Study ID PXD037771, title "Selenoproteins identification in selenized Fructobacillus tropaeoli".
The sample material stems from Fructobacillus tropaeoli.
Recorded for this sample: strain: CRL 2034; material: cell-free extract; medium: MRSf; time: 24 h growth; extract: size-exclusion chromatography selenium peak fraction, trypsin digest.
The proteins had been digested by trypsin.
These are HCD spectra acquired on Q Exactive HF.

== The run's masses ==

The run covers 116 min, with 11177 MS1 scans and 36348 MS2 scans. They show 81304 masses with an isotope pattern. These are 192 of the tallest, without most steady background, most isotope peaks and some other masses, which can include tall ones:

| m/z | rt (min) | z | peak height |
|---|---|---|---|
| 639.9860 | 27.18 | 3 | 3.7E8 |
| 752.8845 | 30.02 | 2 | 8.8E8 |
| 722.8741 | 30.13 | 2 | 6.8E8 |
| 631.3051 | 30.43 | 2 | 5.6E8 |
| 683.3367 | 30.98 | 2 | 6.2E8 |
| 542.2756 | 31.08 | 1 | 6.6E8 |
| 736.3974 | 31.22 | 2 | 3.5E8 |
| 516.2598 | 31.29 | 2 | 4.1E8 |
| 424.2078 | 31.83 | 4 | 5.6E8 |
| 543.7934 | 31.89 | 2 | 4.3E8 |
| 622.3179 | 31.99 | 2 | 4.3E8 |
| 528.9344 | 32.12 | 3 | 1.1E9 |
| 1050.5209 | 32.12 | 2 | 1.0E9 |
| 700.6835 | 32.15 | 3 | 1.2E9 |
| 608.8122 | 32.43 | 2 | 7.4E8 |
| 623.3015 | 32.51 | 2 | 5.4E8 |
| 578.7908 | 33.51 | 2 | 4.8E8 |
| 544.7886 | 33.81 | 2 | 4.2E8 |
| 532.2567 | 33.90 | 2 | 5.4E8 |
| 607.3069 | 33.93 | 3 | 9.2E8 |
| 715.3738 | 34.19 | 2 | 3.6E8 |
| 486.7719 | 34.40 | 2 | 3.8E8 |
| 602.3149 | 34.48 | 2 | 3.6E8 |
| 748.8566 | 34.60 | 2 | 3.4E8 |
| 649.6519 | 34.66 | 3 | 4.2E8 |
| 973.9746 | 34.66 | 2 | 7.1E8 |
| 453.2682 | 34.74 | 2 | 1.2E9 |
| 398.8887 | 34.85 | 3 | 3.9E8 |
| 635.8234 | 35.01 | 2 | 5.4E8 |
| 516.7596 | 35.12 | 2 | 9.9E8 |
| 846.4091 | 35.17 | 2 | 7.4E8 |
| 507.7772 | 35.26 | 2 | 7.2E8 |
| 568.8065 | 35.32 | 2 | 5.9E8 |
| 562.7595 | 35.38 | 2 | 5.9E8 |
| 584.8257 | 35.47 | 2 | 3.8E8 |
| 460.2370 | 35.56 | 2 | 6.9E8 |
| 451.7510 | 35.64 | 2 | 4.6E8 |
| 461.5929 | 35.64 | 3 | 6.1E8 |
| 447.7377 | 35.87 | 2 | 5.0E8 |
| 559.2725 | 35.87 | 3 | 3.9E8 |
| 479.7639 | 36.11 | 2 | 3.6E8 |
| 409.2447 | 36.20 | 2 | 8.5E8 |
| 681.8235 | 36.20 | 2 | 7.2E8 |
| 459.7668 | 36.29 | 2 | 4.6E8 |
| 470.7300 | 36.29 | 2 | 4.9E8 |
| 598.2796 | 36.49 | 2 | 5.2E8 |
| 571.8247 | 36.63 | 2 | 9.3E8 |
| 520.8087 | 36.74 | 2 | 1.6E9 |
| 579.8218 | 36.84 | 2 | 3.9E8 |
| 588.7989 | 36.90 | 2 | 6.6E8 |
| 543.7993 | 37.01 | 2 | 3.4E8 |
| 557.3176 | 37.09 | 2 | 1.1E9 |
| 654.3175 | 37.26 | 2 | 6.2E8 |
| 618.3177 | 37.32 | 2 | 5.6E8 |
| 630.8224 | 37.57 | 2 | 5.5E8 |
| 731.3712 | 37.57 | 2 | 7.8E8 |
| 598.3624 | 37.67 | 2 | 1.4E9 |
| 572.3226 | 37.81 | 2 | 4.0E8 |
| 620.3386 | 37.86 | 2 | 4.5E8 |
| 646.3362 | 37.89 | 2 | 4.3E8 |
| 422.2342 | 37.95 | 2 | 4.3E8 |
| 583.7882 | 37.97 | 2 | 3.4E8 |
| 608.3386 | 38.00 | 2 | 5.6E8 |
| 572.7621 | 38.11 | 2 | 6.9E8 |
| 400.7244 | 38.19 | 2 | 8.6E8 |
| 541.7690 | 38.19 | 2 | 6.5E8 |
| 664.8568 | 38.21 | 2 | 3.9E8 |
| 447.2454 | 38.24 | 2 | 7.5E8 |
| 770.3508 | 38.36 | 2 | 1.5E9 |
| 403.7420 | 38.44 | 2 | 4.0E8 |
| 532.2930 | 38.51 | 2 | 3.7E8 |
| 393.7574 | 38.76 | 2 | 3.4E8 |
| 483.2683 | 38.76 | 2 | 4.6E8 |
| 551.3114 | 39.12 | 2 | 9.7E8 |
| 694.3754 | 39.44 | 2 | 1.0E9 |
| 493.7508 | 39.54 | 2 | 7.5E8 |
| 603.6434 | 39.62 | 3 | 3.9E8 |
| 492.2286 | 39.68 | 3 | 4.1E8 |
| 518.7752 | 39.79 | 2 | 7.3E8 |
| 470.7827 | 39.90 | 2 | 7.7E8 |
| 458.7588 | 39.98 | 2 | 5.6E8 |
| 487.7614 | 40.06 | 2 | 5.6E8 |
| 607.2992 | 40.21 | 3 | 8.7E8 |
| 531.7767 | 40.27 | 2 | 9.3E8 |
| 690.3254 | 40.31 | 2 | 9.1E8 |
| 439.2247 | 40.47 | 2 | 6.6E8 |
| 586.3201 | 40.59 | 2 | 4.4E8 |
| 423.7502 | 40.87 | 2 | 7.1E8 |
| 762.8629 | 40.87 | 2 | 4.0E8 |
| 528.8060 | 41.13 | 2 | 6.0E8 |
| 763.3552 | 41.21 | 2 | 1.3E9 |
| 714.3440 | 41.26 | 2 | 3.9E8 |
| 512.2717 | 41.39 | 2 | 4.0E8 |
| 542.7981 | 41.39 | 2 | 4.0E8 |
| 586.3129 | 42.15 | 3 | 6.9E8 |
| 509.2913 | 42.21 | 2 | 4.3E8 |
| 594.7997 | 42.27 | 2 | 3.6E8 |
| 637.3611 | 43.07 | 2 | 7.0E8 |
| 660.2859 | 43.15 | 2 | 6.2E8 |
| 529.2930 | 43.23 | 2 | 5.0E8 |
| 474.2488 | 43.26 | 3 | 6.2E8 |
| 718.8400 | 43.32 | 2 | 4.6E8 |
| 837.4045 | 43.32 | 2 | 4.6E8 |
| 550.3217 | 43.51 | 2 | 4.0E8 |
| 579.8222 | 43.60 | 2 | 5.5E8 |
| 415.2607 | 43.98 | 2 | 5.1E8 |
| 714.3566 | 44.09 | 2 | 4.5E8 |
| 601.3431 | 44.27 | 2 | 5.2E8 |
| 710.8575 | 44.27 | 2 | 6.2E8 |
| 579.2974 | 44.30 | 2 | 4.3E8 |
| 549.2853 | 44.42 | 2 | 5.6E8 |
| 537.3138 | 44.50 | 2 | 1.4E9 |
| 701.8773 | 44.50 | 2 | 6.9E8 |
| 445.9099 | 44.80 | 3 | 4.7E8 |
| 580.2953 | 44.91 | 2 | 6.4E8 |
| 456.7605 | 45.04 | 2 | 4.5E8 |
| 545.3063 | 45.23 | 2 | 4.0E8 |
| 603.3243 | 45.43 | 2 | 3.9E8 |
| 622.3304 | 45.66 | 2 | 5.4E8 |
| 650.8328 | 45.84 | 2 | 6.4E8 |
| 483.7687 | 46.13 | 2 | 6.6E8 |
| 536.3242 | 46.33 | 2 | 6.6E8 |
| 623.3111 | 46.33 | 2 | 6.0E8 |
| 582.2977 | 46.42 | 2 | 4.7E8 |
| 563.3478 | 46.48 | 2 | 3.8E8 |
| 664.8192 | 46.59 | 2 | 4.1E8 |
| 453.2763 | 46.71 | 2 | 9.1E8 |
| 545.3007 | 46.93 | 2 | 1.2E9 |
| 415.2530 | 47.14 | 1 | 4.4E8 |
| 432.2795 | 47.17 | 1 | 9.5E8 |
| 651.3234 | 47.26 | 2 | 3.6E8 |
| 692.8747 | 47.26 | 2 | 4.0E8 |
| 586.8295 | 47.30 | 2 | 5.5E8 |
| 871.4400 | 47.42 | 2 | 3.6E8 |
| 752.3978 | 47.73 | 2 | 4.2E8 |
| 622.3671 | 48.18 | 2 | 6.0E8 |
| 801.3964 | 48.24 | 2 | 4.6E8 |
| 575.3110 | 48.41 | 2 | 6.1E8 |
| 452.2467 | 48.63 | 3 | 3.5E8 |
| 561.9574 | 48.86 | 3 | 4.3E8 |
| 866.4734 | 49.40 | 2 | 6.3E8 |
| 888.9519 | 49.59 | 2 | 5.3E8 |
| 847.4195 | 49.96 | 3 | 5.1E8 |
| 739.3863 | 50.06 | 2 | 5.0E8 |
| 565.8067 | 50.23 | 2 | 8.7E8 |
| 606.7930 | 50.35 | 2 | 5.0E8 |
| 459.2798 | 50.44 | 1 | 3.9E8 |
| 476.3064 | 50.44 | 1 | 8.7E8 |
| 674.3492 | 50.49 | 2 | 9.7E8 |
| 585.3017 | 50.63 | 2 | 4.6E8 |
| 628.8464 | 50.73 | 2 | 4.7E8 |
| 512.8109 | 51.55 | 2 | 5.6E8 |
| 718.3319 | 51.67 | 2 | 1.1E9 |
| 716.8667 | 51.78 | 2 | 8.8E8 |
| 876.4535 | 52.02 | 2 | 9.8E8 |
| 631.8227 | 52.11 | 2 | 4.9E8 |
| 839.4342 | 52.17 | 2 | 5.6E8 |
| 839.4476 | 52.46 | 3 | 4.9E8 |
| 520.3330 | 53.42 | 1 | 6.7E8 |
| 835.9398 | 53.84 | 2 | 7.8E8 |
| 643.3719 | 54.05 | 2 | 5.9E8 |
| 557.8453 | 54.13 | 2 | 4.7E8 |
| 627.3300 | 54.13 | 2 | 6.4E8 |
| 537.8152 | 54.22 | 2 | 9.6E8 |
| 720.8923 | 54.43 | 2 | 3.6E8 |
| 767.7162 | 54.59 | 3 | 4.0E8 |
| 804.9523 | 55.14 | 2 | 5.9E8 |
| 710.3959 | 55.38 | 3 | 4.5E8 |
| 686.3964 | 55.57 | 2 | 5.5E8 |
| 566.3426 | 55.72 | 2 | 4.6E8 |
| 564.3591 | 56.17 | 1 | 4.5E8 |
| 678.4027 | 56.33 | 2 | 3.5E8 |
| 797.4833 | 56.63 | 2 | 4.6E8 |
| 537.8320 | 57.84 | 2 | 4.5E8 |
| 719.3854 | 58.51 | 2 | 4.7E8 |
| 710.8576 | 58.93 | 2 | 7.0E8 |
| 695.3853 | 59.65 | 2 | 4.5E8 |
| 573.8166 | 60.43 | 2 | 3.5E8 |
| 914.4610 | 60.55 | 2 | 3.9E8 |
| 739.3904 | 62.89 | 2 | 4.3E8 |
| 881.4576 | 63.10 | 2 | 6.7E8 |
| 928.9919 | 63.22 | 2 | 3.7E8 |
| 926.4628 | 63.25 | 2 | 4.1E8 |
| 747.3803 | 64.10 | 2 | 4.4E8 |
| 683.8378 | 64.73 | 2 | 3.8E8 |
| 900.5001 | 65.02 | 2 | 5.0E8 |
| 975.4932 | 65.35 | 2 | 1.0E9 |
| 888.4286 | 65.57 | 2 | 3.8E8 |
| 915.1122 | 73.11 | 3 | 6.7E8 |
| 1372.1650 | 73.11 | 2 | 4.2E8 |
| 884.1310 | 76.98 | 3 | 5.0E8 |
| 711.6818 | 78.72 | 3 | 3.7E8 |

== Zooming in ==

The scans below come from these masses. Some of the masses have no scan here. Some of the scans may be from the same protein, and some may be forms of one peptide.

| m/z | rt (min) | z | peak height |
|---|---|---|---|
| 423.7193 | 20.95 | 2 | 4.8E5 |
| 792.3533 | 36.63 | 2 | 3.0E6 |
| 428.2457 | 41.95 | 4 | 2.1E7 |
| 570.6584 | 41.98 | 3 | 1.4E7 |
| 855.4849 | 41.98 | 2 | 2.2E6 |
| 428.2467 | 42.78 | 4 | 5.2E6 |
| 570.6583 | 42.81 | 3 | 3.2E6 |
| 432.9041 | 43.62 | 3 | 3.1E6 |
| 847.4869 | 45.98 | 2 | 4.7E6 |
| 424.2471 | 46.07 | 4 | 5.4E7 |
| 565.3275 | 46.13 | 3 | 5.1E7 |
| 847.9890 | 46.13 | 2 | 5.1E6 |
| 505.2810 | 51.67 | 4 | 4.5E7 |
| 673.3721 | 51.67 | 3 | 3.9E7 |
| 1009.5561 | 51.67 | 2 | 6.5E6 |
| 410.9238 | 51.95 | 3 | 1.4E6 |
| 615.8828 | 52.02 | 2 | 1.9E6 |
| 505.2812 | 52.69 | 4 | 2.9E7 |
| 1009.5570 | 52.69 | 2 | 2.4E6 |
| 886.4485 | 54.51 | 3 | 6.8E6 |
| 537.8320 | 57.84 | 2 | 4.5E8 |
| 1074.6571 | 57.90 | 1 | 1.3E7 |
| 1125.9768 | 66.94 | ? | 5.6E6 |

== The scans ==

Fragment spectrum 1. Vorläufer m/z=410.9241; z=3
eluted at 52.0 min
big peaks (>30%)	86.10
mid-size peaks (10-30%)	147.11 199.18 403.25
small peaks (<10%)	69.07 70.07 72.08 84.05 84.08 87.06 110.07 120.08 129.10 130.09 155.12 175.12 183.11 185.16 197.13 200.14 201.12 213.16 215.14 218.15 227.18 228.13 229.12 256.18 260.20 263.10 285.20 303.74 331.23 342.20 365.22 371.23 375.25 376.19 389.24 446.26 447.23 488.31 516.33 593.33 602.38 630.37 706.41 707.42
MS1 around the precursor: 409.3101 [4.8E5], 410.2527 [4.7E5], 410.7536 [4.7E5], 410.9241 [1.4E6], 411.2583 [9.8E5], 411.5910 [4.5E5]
Marked peaks:
72.08: imm. V
84.05: imm. E-18
84.08: imm. K-17
86.10: imm. L/I
87.06: imm. N
120.08: b2-17(2+)
129.10: y1-18
130.09: y1-17
147.11: y1
185.16: int IV-28
200.14: int IN-28
201.12: int VE-28
213.16: int IV
228.13: int IN
229.12: int VE
256.18: b2
260.20: y2
342.20: int IVE
371.23: y3-18
375.25: a3
389.24: y3
403.25: b3
488.31: y4
516.33: b4
630.37: b5
Proposed sequence: RVFINIVEIK
Probability: 99%
Source protein: Small ribosomal subunit protein uS3 (rpsC, A0A3F3H220)
Another precursor seems to contribute: IIFDLAK, charge 2, m/z 410.25; its peaks: y2 218.15, b2 227.18, y3 331.23, y4 446.26, y5 593.33, y6 706.41

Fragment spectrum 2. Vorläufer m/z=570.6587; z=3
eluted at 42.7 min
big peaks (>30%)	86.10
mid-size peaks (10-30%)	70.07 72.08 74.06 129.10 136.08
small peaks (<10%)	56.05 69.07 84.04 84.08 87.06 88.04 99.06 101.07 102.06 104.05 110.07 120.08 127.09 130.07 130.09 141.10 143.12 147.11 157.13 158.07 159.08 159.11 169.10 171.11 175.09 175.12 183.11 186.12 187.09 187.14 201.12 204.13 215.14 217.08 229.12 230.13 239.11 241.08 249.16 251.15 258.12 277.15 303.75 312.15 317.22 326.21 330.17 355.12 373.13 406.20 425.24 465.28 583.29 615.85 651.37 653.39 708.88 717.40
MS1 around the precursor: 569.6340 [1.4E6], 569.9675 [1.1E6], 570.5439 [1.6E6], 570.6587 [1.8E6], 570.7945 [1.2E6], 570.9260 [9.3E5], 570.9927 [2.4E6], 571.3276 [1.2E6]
Marked peaks:
70.07: imm. P
72.08: imm. V
74.06: y1(2+)
84.08: imm. K-17
86.10: imm. L/I
88.04: imm. D
104.05: imm. M
110.07: imm. H
129.10: y1-18
130.09: y1-17
143.12: int IG-28
147.11: y1
159.11: y3(2+)
171.11: int IG
186.12: y2-18
187.14: int LT-28
201.12: a2
204.13: y2
215.14: int LT
229.12: b2
239.11: int HT
251.15: int LH
317.22: y3
330.17: int DLT
425.24: b4-18
465.28: int LTLH
653.39: y7-64
717.40: y7
Proposed sequence: IDLTLHTAKPGM(ox)VIGK
Probability: 90%
Source protein: Small ribosomal subunit protein uS3 (rpsC, A0A3F3H220)

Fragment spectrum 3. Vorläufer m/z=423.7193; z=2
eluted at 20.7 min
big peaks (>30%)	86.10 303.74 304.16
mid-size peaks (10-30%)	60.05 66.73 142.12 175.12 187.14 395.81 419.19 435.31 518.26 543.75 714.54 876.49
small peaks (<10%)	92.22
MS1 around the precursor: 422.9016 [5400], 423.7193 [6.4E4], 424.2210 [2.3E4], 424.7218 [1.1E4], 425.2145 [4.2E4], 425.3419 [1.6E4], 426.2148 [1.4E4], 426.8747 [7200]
Marked peaks:
86.10: imm. L/I
175.12: y1
187.14: a2
304.16: y2
419.19: y3
518.26: y4
Proposed sequence: LTNVDER
Probability: 98%
Source protein: Small ribosomal subunit protein uS3 (rpsC, A0A3F3H220)

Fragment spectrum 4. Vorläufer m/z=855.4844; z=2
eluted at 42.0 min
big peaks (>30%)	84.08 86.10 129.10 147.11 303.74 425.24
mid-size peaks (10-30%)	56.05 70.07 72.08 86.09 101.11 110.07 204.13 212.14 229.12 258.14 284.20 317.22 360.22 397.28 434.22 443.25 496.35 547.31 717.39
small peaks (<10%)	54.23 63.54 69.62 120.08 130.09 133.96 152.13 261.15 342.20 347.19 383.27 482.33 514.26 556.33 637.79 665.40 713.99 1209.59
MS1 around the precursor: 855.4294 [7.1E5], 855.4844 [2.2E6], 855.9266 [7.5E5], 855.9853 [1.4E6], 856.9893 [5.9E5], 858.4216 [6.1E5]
The same neutral mass as scan 2, in a different charge state. The peaks in common include that scan's b2, y1, y2 and y3.
Marked peaks:
70.07: imm. P
72.08: imm. V
84.08: imm. K-17
86.10: imm. L/I
101.11: imm. K
110.07: imm. H
129.10: y1-18
130.09: y1-17
147.11: y1
204.13: y2
229.12: b2
317.22: y3
342.20: b3
425.24: b4-18
443.25: b4
556.33: b5
Proposed sequence: IDLTLHTAKPGM(ox)VIGK
Probability: 98%
Source protein: Small ribosomal subunit protein uS3 (rpsC, A0A3F3H220)

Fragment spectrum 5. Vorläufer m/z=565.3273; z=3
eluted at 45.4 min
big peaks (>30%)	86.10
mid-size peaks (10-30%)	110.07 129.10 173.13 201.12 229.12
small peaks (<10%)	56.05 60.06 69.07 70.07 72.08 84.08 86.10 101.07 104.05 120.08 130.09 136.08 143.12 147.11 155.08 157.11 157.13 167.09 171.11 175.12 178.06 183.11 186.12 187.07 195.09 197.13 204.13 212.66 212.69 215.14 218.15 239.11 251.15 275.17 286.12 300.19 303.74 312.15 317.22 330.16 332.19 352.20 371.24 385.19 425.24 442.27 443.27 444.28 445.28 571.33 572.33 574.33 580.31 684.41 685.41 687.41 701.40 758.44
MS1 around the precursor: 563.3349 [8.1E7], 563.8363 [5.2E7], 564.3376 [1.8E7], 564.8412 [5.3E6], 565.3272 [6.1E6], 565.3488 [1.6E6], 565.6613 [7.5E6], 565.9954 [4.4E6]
Against scan 4, this peptide measures about 15.99 Da lighter. The peaks in common include that scan's b2, y1, y2 and y3.
Marked peaks:
70.07: imm. P
72.08: imm. V
84.08: imm. K-17
86.10: imm. L/I
104.05: imm. M
110.07: imm. H
129.10: y1-18
130.09: y1-17
143.12: int IG-28
147.11: y1
155.08: int PG
171.11: int IG
186.12: y2-18
197.13: int LT-18
201.12: a2
204.13: y2
215.14: int LT
229.12: b2
239.11: int HT
251.15: int LH
286.12: int PGM
300.19: y3-17
312.15: int DLT-18
317.22: y3
330.16: int DLT
352.20: int TLH
385.19: int PGMV
425.24: b4-18
574.33: b11(2+)
701.40: y7
Proposed sequence: IDLTLHTAKPGMVIGK
Probability: 90%
Source protein: Small ribosomal subunit protein uS3 (rpsC, A0A3F3H220)

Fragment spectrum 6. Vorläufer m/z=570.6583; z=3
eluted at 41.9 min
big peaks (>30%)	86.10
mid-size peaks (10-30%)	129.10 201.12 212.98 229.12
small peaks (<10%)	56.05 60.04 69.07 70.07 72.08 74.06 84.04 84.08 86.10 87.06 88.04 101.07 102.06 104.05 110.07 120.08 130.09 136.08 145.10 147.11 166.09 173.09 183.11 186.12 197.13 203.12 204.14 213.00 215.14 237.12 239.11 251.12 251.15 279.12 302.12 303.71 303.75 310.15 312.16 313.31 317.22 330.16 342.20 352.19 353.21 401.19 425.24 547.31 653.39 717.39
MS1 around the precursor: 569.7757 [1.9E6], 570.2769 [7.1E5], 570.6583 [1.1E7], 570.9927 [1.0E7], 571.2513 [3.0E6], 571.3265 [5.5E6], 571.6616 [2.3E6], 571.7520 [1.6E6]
The same neutral mass as scan 4, in a different charge state and at about the same time. Shared peaks include that scan's b2, b3, y1, y2 and y3.
Marked peaks:
70.07: imm. P
72.08: imm. V
74.06: y1(2+)
84.08: imm. K-17
86.10: imm. L/I
88.04: imm. D
104.05: imm. M
110.07: imm. H
129.10: y1-18
130.09: y1-17
145.10: int TA-28
147.11: y1
173.09: int TA
186.12: y2-18
197.13: int LT-18
201.12: a2
204.14: y2
215.14: int LT
229.12: b2
239.11: int HT
251.15: int LH
302.12: int PGM(ox)
310.15: int HTA
312.16: int DLT-18
317.22: y3
330.16: int DLT
342.20: b3
352.19: int TLH
401.19: int PGM(ox)V
425.24: b4-18
717.39: y7
Proposed sequence: IDLTLHTAKPGM(ox)VIGK
Probability: 90%
Source protein: Small ribosomal subunit protein uS3 (rpsC, A0A3F3H220)

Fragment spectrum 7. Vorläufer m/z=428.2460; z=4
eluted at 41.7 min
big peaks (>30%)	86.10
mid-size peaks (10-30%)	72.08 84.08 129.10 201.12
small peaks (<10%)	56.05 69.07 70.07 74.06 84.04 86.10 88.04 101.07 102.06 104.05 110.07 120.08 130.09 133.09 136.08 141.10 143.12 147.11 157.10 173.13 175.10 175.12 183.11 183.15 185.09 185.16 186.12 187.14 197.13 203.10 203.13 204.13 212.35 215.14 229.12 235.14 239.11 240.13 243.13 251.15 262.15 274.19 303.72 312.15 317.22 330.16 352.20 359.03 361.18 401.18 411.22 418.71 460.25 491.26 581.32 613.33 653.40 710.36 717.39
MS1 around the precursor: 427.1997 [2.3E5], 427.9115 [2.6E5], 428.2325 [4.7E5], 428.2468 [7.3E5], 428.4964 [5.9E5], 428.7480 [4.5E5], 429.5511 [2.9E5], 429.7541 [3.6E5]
Same neutral mass as scan 2, at another charge. Recurring here: scan 2's b2, y1, y1(2+), y2, y3 and y7.
Marked peaks:
70.07: imm. P
72.08: imm. V
74.06: y1(2+)
84.08: imm. K-17
86.10: imm. L/I
88.04: imm. D
104.05: imm. M
110.07: imm. H
129.10: y1-18
130.09: y1-17
147.11: y1
186.12: y2-18
187.14: int LT-28
197.13: int LT-18
201.12: a2
204.13: y2
215.14: int LT
229.12: b2
239.11: int HT
251.15: int LH
312.15: int DLT-18
317.22: y3
330.16: int DLT
352.20: int TLH
401.18: int PGM(ox)V
653.40: y7-64
717.39: y7
Proposed sequence: IDLTLHTAKPGM(ox)VIGK
Probability: 90%
Source protein: Small ribosomal subunit protein uS3 (rpsC, A0A3F3H220)

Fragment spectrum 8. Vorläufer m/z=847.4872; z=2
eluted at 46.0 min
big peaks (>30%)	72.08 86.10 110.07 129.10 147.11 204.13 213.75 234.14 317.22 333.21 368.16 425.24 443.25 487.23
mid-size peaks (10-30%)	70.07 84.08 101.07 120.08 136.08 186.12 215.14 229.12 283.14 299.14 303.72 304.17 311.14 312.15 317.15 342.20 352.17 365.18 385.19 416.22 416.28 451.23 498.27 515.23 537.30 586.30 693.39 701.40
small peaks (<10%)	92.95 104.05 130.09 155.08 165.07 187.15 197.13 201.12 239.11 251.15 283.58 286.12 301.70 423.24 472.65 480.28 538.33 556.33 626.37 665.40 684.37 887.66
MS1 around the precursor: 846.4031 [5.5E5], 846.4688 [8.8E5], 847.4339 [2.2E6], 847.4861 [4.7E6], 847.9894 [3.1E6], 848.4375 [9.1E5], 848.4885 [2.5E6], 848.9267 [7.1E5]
Same neutral mass as scan 5, in a different charge state. Shared peaks include that scan's b2, y1, y2, y3 and y7.
Marked peaks:
70.07: imm. P
72.08: imm. V
84.08: imm. K-17
86.10: imm. L/I
104.05: imm. M
110.07: imm. H
129.10: y1-18
130.09: y1-17
147.11: y1
155.08: int PG
186.12: y2-18
187.15: int LT-28
197.13: int LT-18
201.12: a2
204.13: y2
215.14: int LT
229.12: b2
239.11: int HT
251.15: int LH
286.12: int PGM
317.22: y3
342.20: b3
385.19: int PGMV
416.28: y4
425.24: b4-18
443.25: b4
498.27: int PGMVI
537.30: b10-17(2+)
538.33: b5-18
556.33: b5
626.37: y12(2+)
665.40: a6
684.37: y7-17
693.39: b6
701.40: y7
Proposed sequence: IDLTLHTAKPGMVIGK
Probability: 99%
Source protein: Small ribosomal subunit protein uS3 (rpsC, A0A3F3H220)

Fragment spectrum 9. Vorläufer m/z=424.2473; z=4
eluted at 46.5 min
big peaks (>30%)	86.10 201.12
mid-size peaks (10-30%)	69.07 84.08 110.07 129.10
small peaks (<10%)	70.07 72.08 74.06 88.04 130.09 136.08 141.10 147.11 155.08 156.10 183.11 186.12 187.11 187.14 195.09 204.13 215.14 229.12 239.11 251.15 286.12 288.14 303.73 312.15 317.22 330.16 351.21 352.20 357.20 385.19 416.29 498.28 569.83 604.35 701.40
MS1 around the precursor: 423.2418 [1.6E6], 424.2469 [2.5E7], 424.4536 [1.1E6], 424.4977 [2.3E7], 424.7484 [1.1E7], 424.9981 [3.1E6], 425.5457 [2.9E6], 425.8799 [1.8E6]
The same neutral mass as scan 5, in a different charge state. The peaks in common include that scan's b2, y1, y2, y3 and y7.
Marked peaks:
70.07: imm. P
72.08: imm. V
74.06: y1(2+)
84.08: imm. K-17
86.10: imm. L/I
88.04: imm. D
110.07: imm. H
129.10: y1-18
130.09: y1-17
147.11: y1
155.08: int PG
186.12: y2-18
187.11: y2-17
187.14: int LT-28
201.12: a2
204.13: y2
215.14: int LT
229.12: b2
239.11: int HT
251.15: int LH
286.12: int PGM
288.14: int GMV
312.15: int DLT-18
317.22: y3
330.16: int DLT
351.21: y7(2+)
352.20: int TLH
385.19: int PGMV
416.29: y4
498.28: int PGMVI
569.83: y11(2+)
604.35: y6
701.40: y7
Proposed sequence: IDLTLHTAKPGMVIGK
Probability: 98%
Source protein: Small ribosomal subunit protein uS3 (rpsC, A0A3F3H220)

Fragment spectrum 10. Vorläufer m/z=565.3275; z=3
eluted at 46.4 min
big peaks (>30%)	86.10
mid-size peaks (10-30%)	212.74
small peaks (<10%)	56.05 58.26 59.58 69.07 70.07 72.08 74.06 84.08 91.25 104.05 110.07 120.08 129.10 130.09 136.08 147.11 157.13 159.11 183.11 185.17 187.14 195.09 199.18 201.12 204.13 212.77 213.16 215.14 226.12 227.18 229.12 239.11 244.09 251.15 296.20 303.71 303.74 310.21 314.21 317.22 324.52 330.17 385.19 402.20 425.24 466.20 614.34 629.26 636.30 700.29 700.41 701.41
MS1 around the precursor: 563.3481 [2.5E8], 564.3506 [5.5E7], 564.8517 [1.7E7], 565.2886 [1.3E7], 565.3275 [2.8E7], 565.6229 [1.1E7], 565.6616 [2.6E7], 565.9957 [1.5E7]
The same neutral mass as scan 9, at another charge and at about the same time. Recurring here: scan 9's b2, y1, y1(2+), y2, y3 and y7.
Marked peaks:
70.07: imm. P
72.08: imm. V
74.06: y1(2+)
84.08: imm. K-17
86.10: imm. L/I
104.05: imm. M
110.07: imm. H
129.10: y1-18
130.09: y1-17
147.11: y1
159.11: y3(2+)
185.17: int VI-28
187.14: int LT-28
201.12: a2
204.13: y2
213.16: int VI
215.14: int LT
229.12: b2
239.11: int HT
251.15: int LH
314.21: a3
317.22: y3
330.17: int DLT
385.19: int PGMV
425.24: b4-18
701.41: y7
Proposed sequence: IDLTLHTAKPGMVIGK
Probability: 90%
Source protein: Small ribosomal subunit protein uS3 (rpsC, A0A3F3H220)

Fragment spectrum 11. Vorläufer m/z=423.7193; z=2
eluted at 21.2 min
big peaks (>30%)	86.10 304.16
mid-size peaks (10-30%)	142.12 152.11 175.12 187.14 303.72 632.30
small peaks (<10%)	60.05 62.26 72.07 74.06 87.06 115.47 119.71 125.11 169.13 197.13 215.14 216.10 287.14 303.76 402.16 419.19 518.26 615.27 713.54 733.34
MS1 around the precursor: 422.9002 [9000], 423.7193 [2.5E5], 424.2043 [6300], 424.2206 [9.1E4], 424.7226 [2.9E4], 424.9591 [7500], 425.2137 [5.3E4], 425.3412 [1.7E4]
The same precursor as scan 3 and at about the same time. Recurring here: scan 3's y1, y2, y3 and y4.
Marked peaks:
74.06: imm. T
86.10: imm. L/I
87.06: imm. N
175.12: y1
187.14: a2
197.13: b2-18
215.14: b2
216.10: int TN
287.14: y2-17
304.16: y2
402.16: y3-17
419.19: y3
518.26: y4
615.27: y5-17
632.30: y5
733.34: y6
Proposed sequence: LTNVDER
Probability: 99%
Source protein: Small ribosomal subunit protein uS3 (rpsC, A0A3F3H220)

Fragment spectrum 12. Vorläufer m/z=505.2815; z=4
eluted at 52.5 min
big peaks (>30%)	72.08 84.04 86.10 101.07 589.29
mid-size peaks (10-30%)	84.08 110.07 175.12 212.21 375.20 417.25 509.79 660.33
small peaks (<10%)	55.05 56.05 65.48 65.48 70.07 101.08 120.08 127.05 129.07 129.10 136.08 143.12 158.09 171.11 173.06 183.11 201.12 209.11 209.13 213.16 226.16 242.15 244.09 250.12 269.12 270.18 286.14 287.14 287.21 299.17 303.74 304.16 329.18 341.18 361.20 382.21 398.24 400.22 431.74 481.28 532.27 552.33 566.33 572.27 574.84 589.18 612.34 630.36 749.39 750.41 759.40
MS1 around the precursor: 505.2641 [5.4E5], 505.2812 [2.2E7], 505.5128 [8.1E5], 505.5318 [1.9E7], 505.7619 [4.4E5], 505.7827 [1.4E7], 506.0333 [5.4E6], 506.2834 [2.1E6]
Marked peaks:
70.07: imm. P
72.08: imm. V
84.04: imm. E-18
84.08: imm. K-17
86.10: imm. L/I
101.07: imm. Q
110.07: imm. H
129.07: int AG
143.12: int GL-28
158.09: y1-17
171.11: int GL
173.06: int GD
175.12: y1
183.11: int LS-18
201.12: int LS
209.11: int AH
209.13: y3(2+)
213.16: int LV
226.16: b2
242.15: int LQ
244.09: int AGD
270.18: int LVG
286.14: y5-18(2+)
287.14: y2-17
299.17: int GLQ
304.16: y2
341.18: b3
375.20: b7(2+)
398.24: int VGLQ
400.22: y3-17
417.25: y3
431.74: b8(2+)
481.28: b9(2+)
509.79: b10(2+)
532.27: y4
566.33: b11(2+)
572.27: y5-17
589.29: y5
612.34: b6
630.36: b12(2+)
660.33: y6
749.39: b7
759.40: y7
Proposed sequence: KPDLSAHLVGLQVAGDLER
Probability: 99%
Source protein: Small ribosomal subunit protein uS3 (rpsC, A0A3F3H220)

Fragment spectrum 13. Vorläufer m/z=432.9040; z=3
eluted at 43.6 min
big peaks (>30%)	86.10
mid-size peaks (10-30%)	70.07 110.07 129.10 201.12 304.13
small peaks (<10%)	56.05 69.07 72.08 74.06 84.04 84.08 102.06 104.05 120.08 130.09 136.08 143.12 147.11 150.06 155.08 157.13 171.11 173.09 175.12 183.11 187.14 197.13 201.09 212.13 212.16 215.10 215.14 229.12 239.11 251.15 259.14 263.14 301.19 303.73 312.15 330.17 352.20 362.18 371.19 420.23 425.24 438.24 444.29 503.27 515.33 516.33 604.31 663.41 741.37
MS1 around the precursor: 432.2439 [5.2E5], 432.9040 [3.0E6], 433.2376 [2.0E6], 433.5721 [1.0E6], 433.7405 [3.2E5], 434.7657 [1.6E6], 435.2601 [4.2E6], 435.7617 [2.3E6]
Relative to scan 9, the neutral mass is about 397.27 Da lighter. The peaks in common include that scan's b2. Moved by the same mass, divided by the ion's charge: scan 9's y7 to 304.13 (y3 here), y11(2+) to 371.19 (y7(2+) here).
Marked peaks:
70.07: imm. P
74.06: imm. T
84.08: imm. K-17
86.10: imm. L/I
104.05: imm. M
110.07: imm. H
150.06: y1
155.08: int PG
173.09: int TA
187.14: int LT-28
197.13: int LT-18
201.12: a2
215.14: int LT
229.12: b2
239.11: int HT
251.15: int LH
301.19: int TAK
304.13: y3
312.15: int DLT-18
330.17: int DLT
352.20: int TLH
362.18: y7-18(2+)
371.19: y7(2+)
425.24: b4-18
438.24: int HTAK
503.27: y5
604.31: y6
741.37: y7
Proposed sequence: IDLTLHTAKPGM
Probability: 98%
Source protein: Small ribosomal subunit protein uS3 (rpsC, A0A3F3H220)

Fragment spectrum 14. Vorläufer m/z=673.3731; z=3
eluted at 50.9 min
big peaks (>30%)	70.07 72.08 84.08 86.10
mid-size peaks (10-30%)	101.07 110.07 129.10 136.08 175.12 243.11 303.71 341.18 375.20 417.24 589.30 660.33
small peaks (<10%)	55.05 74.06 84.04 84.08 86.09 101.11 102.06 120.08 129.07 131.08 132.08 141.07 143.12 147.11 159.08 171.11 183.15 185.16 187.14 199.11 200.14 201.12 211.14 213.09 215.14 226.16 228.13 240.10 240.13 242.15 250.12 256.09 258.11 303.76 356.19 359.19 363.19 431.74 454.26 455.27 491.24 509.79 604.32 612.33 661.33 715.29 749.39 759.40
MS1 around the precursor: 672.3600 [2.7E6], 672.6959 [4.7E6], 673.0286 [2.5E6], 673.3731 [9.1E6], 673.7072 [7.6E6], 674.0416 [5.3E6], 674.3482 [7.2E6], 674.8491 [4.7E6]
The same neutral mass as scan 12, in a different charge state, but 2 min earlier. Shared peaks include that scan's b7(2+), b8(2+), b10(2+), y1, y3, y5, y6 and y7.
Marked peaks:
70.07: imm. P
72.08: imm. V
84.04: imm. E-18
84.08: imm. K-17
86.10: imm. L/I
101.07: imm. Q
101.11: a1
102.06: imm. E
110.07: imm. H
129.07: int AG
131.08: int SA-28
141.07: int SA-18
143.12: int GL-28
159.08: int SA
171.11: int GL
175.12: y1
200.14: int QV-28
201.12: int LS
213.09: int PD
226.16: b2
228.13: int QV
242.15: int LQ
341.18: b3
356.19: int QVAG
375.20: b7(2+)
417.24: y3
431.74: b8(2+)
454.26: b4
509.79: b10(2+)
589.30: y5
612.33: b6
660.33: y6
749.39: b7
759.40: y7
Proposed sequence: KPDLSAHLVGLQVAGDLER
Probability: 99%
Source protein: Small ribosomal subunit protein uS3 (rpsC, A0A3F3H220)

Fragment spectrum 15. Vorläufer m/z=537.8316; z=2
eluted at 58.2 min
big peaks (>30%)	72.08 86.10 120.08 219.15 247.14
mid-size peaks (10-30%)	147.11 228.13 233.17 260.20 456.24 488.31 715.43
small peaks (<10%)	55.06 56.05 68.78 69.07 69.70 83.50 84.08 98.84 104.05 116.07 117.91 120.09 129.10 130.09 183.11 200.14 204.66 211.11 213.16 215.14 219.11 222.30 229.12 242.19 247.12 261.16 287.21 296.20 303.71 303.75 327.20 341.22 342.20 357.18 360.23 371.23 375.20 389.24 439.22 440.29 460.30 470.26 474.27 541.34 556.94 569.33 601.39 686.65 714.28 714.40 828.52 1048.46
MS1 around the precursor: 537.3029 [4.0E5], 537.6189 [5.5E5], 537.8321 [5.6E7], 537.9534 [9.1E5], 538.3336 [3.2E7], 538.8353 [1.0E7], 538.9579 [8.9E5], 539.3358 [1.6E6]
Against scan 1, the neutral mass is about 156.10 Da lighter. Recurring here: scan 1's y1, y2, y3 and y4. Moved by the same mass: scan 1's b3 to 247.14 (b2 here), b4 to 360.23 (b3 here), b5 to 474.27 (b4 here).
Marked peaks:
72.08: imm. V
84.08: imm. K-17
86.10: imm. L/I
120.08: imm. F
129.10: y1-18
130.09: y1-17
147.11: y1
200.14: int IN-28
211.11: int VE-18
213.16: int IV
219.15: a2
228.13: int IN
229.12: int VE
233.17: int FI-28
242.19: y2-18
247.14: b2
260.20: y2
261.16: int FI
327.20: int NIV
341.22: int INI
342.20: int IVE
360.23: b3
371.23: y3-18
375.20: int FIN
389.24: y3
440.29: int INIV
456.24: int NIVE
474.27: b4
488.31: y4
601.39: y5
715.43: y6
828.52: y7
Proposed sequence: VFINIVEIK
Probability: 99%
Source protein: Small ribosomal subunit protein uS3 (rpsC, A0A3F3H220)

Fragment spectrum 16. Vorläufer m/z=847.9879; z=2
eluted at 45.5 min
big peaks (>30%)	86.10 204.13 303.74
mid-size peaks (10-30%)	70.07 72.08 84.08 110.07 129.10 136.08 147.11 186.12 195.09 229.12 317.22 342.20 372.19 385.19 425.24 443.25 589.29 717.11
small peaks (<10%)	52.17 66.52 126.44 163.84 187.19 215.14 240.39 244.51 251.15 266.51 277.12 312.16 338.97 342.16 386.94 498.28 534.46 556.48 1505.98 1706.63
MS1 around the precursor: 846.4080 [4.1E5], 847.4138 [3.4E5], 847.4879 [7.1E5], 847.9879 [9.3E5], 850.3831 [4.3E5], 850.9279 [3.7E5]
Marked peaks:
70.07: imm. P
72.08: imm. V
84.08: imm. K-17
86.10: imm. L/I
110.07: imm. H
129.10: y1-18
147.11: y1
186.12: y2-18
204.13: y2
229.12: b2
251.15: int LH
317.22: y3
342.20: b3
385.19: int PGMV
425.24: b4-18
443.25: b4
Proposed sequence: IDLTLHTAKPGMVIGK with an M+1 precursor
Probability: 90%
Source protein: Small ribosomal subunit protein uS3 (rpsC, A0A3F3H220)

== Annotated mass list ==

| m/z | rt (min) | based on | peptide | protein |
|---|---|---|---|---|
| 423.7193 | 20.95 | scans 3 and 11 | LTNVDER | rpsC |
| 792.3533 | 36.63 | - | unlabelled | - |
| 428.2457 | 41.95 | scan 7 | IDLTLHTAKPGM(ox)VIGK | rpsC |
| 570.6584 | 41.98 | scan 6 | IDLTLHTAKPGM(ox)VIGK | rpsC |
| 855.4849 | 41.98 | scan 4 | IDLTLHTAKPGM(ox)VIGK | rpsC |
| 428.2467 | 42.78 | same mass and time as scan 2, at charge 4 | IDLTLHTAKPGM(ox)VIGK | rpsC |
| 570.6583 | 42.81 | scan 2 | IDLTLHTAKPGM(ox)VIGK | rpsC |
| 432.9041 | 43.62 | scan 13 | IDLTLHTAKPGM | rpsC |
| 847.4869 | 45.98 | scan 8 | IDLTLHTAKPGMVIGK | rpsC |
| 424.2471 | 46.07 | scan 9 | IDLTLHTAKPGMVIGK | rpsC |
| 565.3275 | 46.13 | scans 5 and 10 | IDLTLHTAKPGMVIGK | rpsC |
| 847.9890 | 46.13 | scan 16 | IDLTLHTAKPGMVIGK with an M+1 precursor | rpsC |
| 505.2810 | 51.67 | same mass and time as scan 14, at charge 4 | KPDLSAHLVGLQVAGDLER | rpsC |
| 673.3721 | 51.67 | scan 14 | KPDLSAHLVGLQVAGDLER | rpsC |
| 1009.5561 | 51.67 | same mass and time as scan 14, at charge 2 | KPDLSAHLVGLQVAGDLER | rpsC |
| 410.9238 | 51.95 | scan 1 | RVFINIVEIK | rpsC |
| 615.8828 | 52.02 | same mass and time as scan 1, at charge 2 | RVFINIVEIK | rpsC |
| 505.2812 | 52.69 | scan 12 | KPDLSAHLVGLQVAGDLER | rpsC |
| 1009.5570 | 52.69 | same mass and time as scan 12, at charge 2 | KPDLSAHLVGLQVAGDLER | rpsC |
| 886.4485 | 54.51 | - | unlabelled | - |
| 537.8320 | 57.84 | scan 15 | VFINIVEIK | rpsC |
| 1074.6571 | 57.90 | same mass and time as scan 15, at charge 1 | VFINIVEIK | rpsC |
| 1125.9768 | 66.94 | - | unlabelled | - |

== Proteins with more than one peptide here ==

- Scans 1, 2, 3, 4, 5, 6, 7, 8, 9, 10, 11, 12, 13, 14, 15 and 16: 6 peptides of Small ribosomal subunit protein uS3 (rpsC, A0A3F3H220). These scans cover residues 65-80, 95-101 and 106-134 of its 222 residues.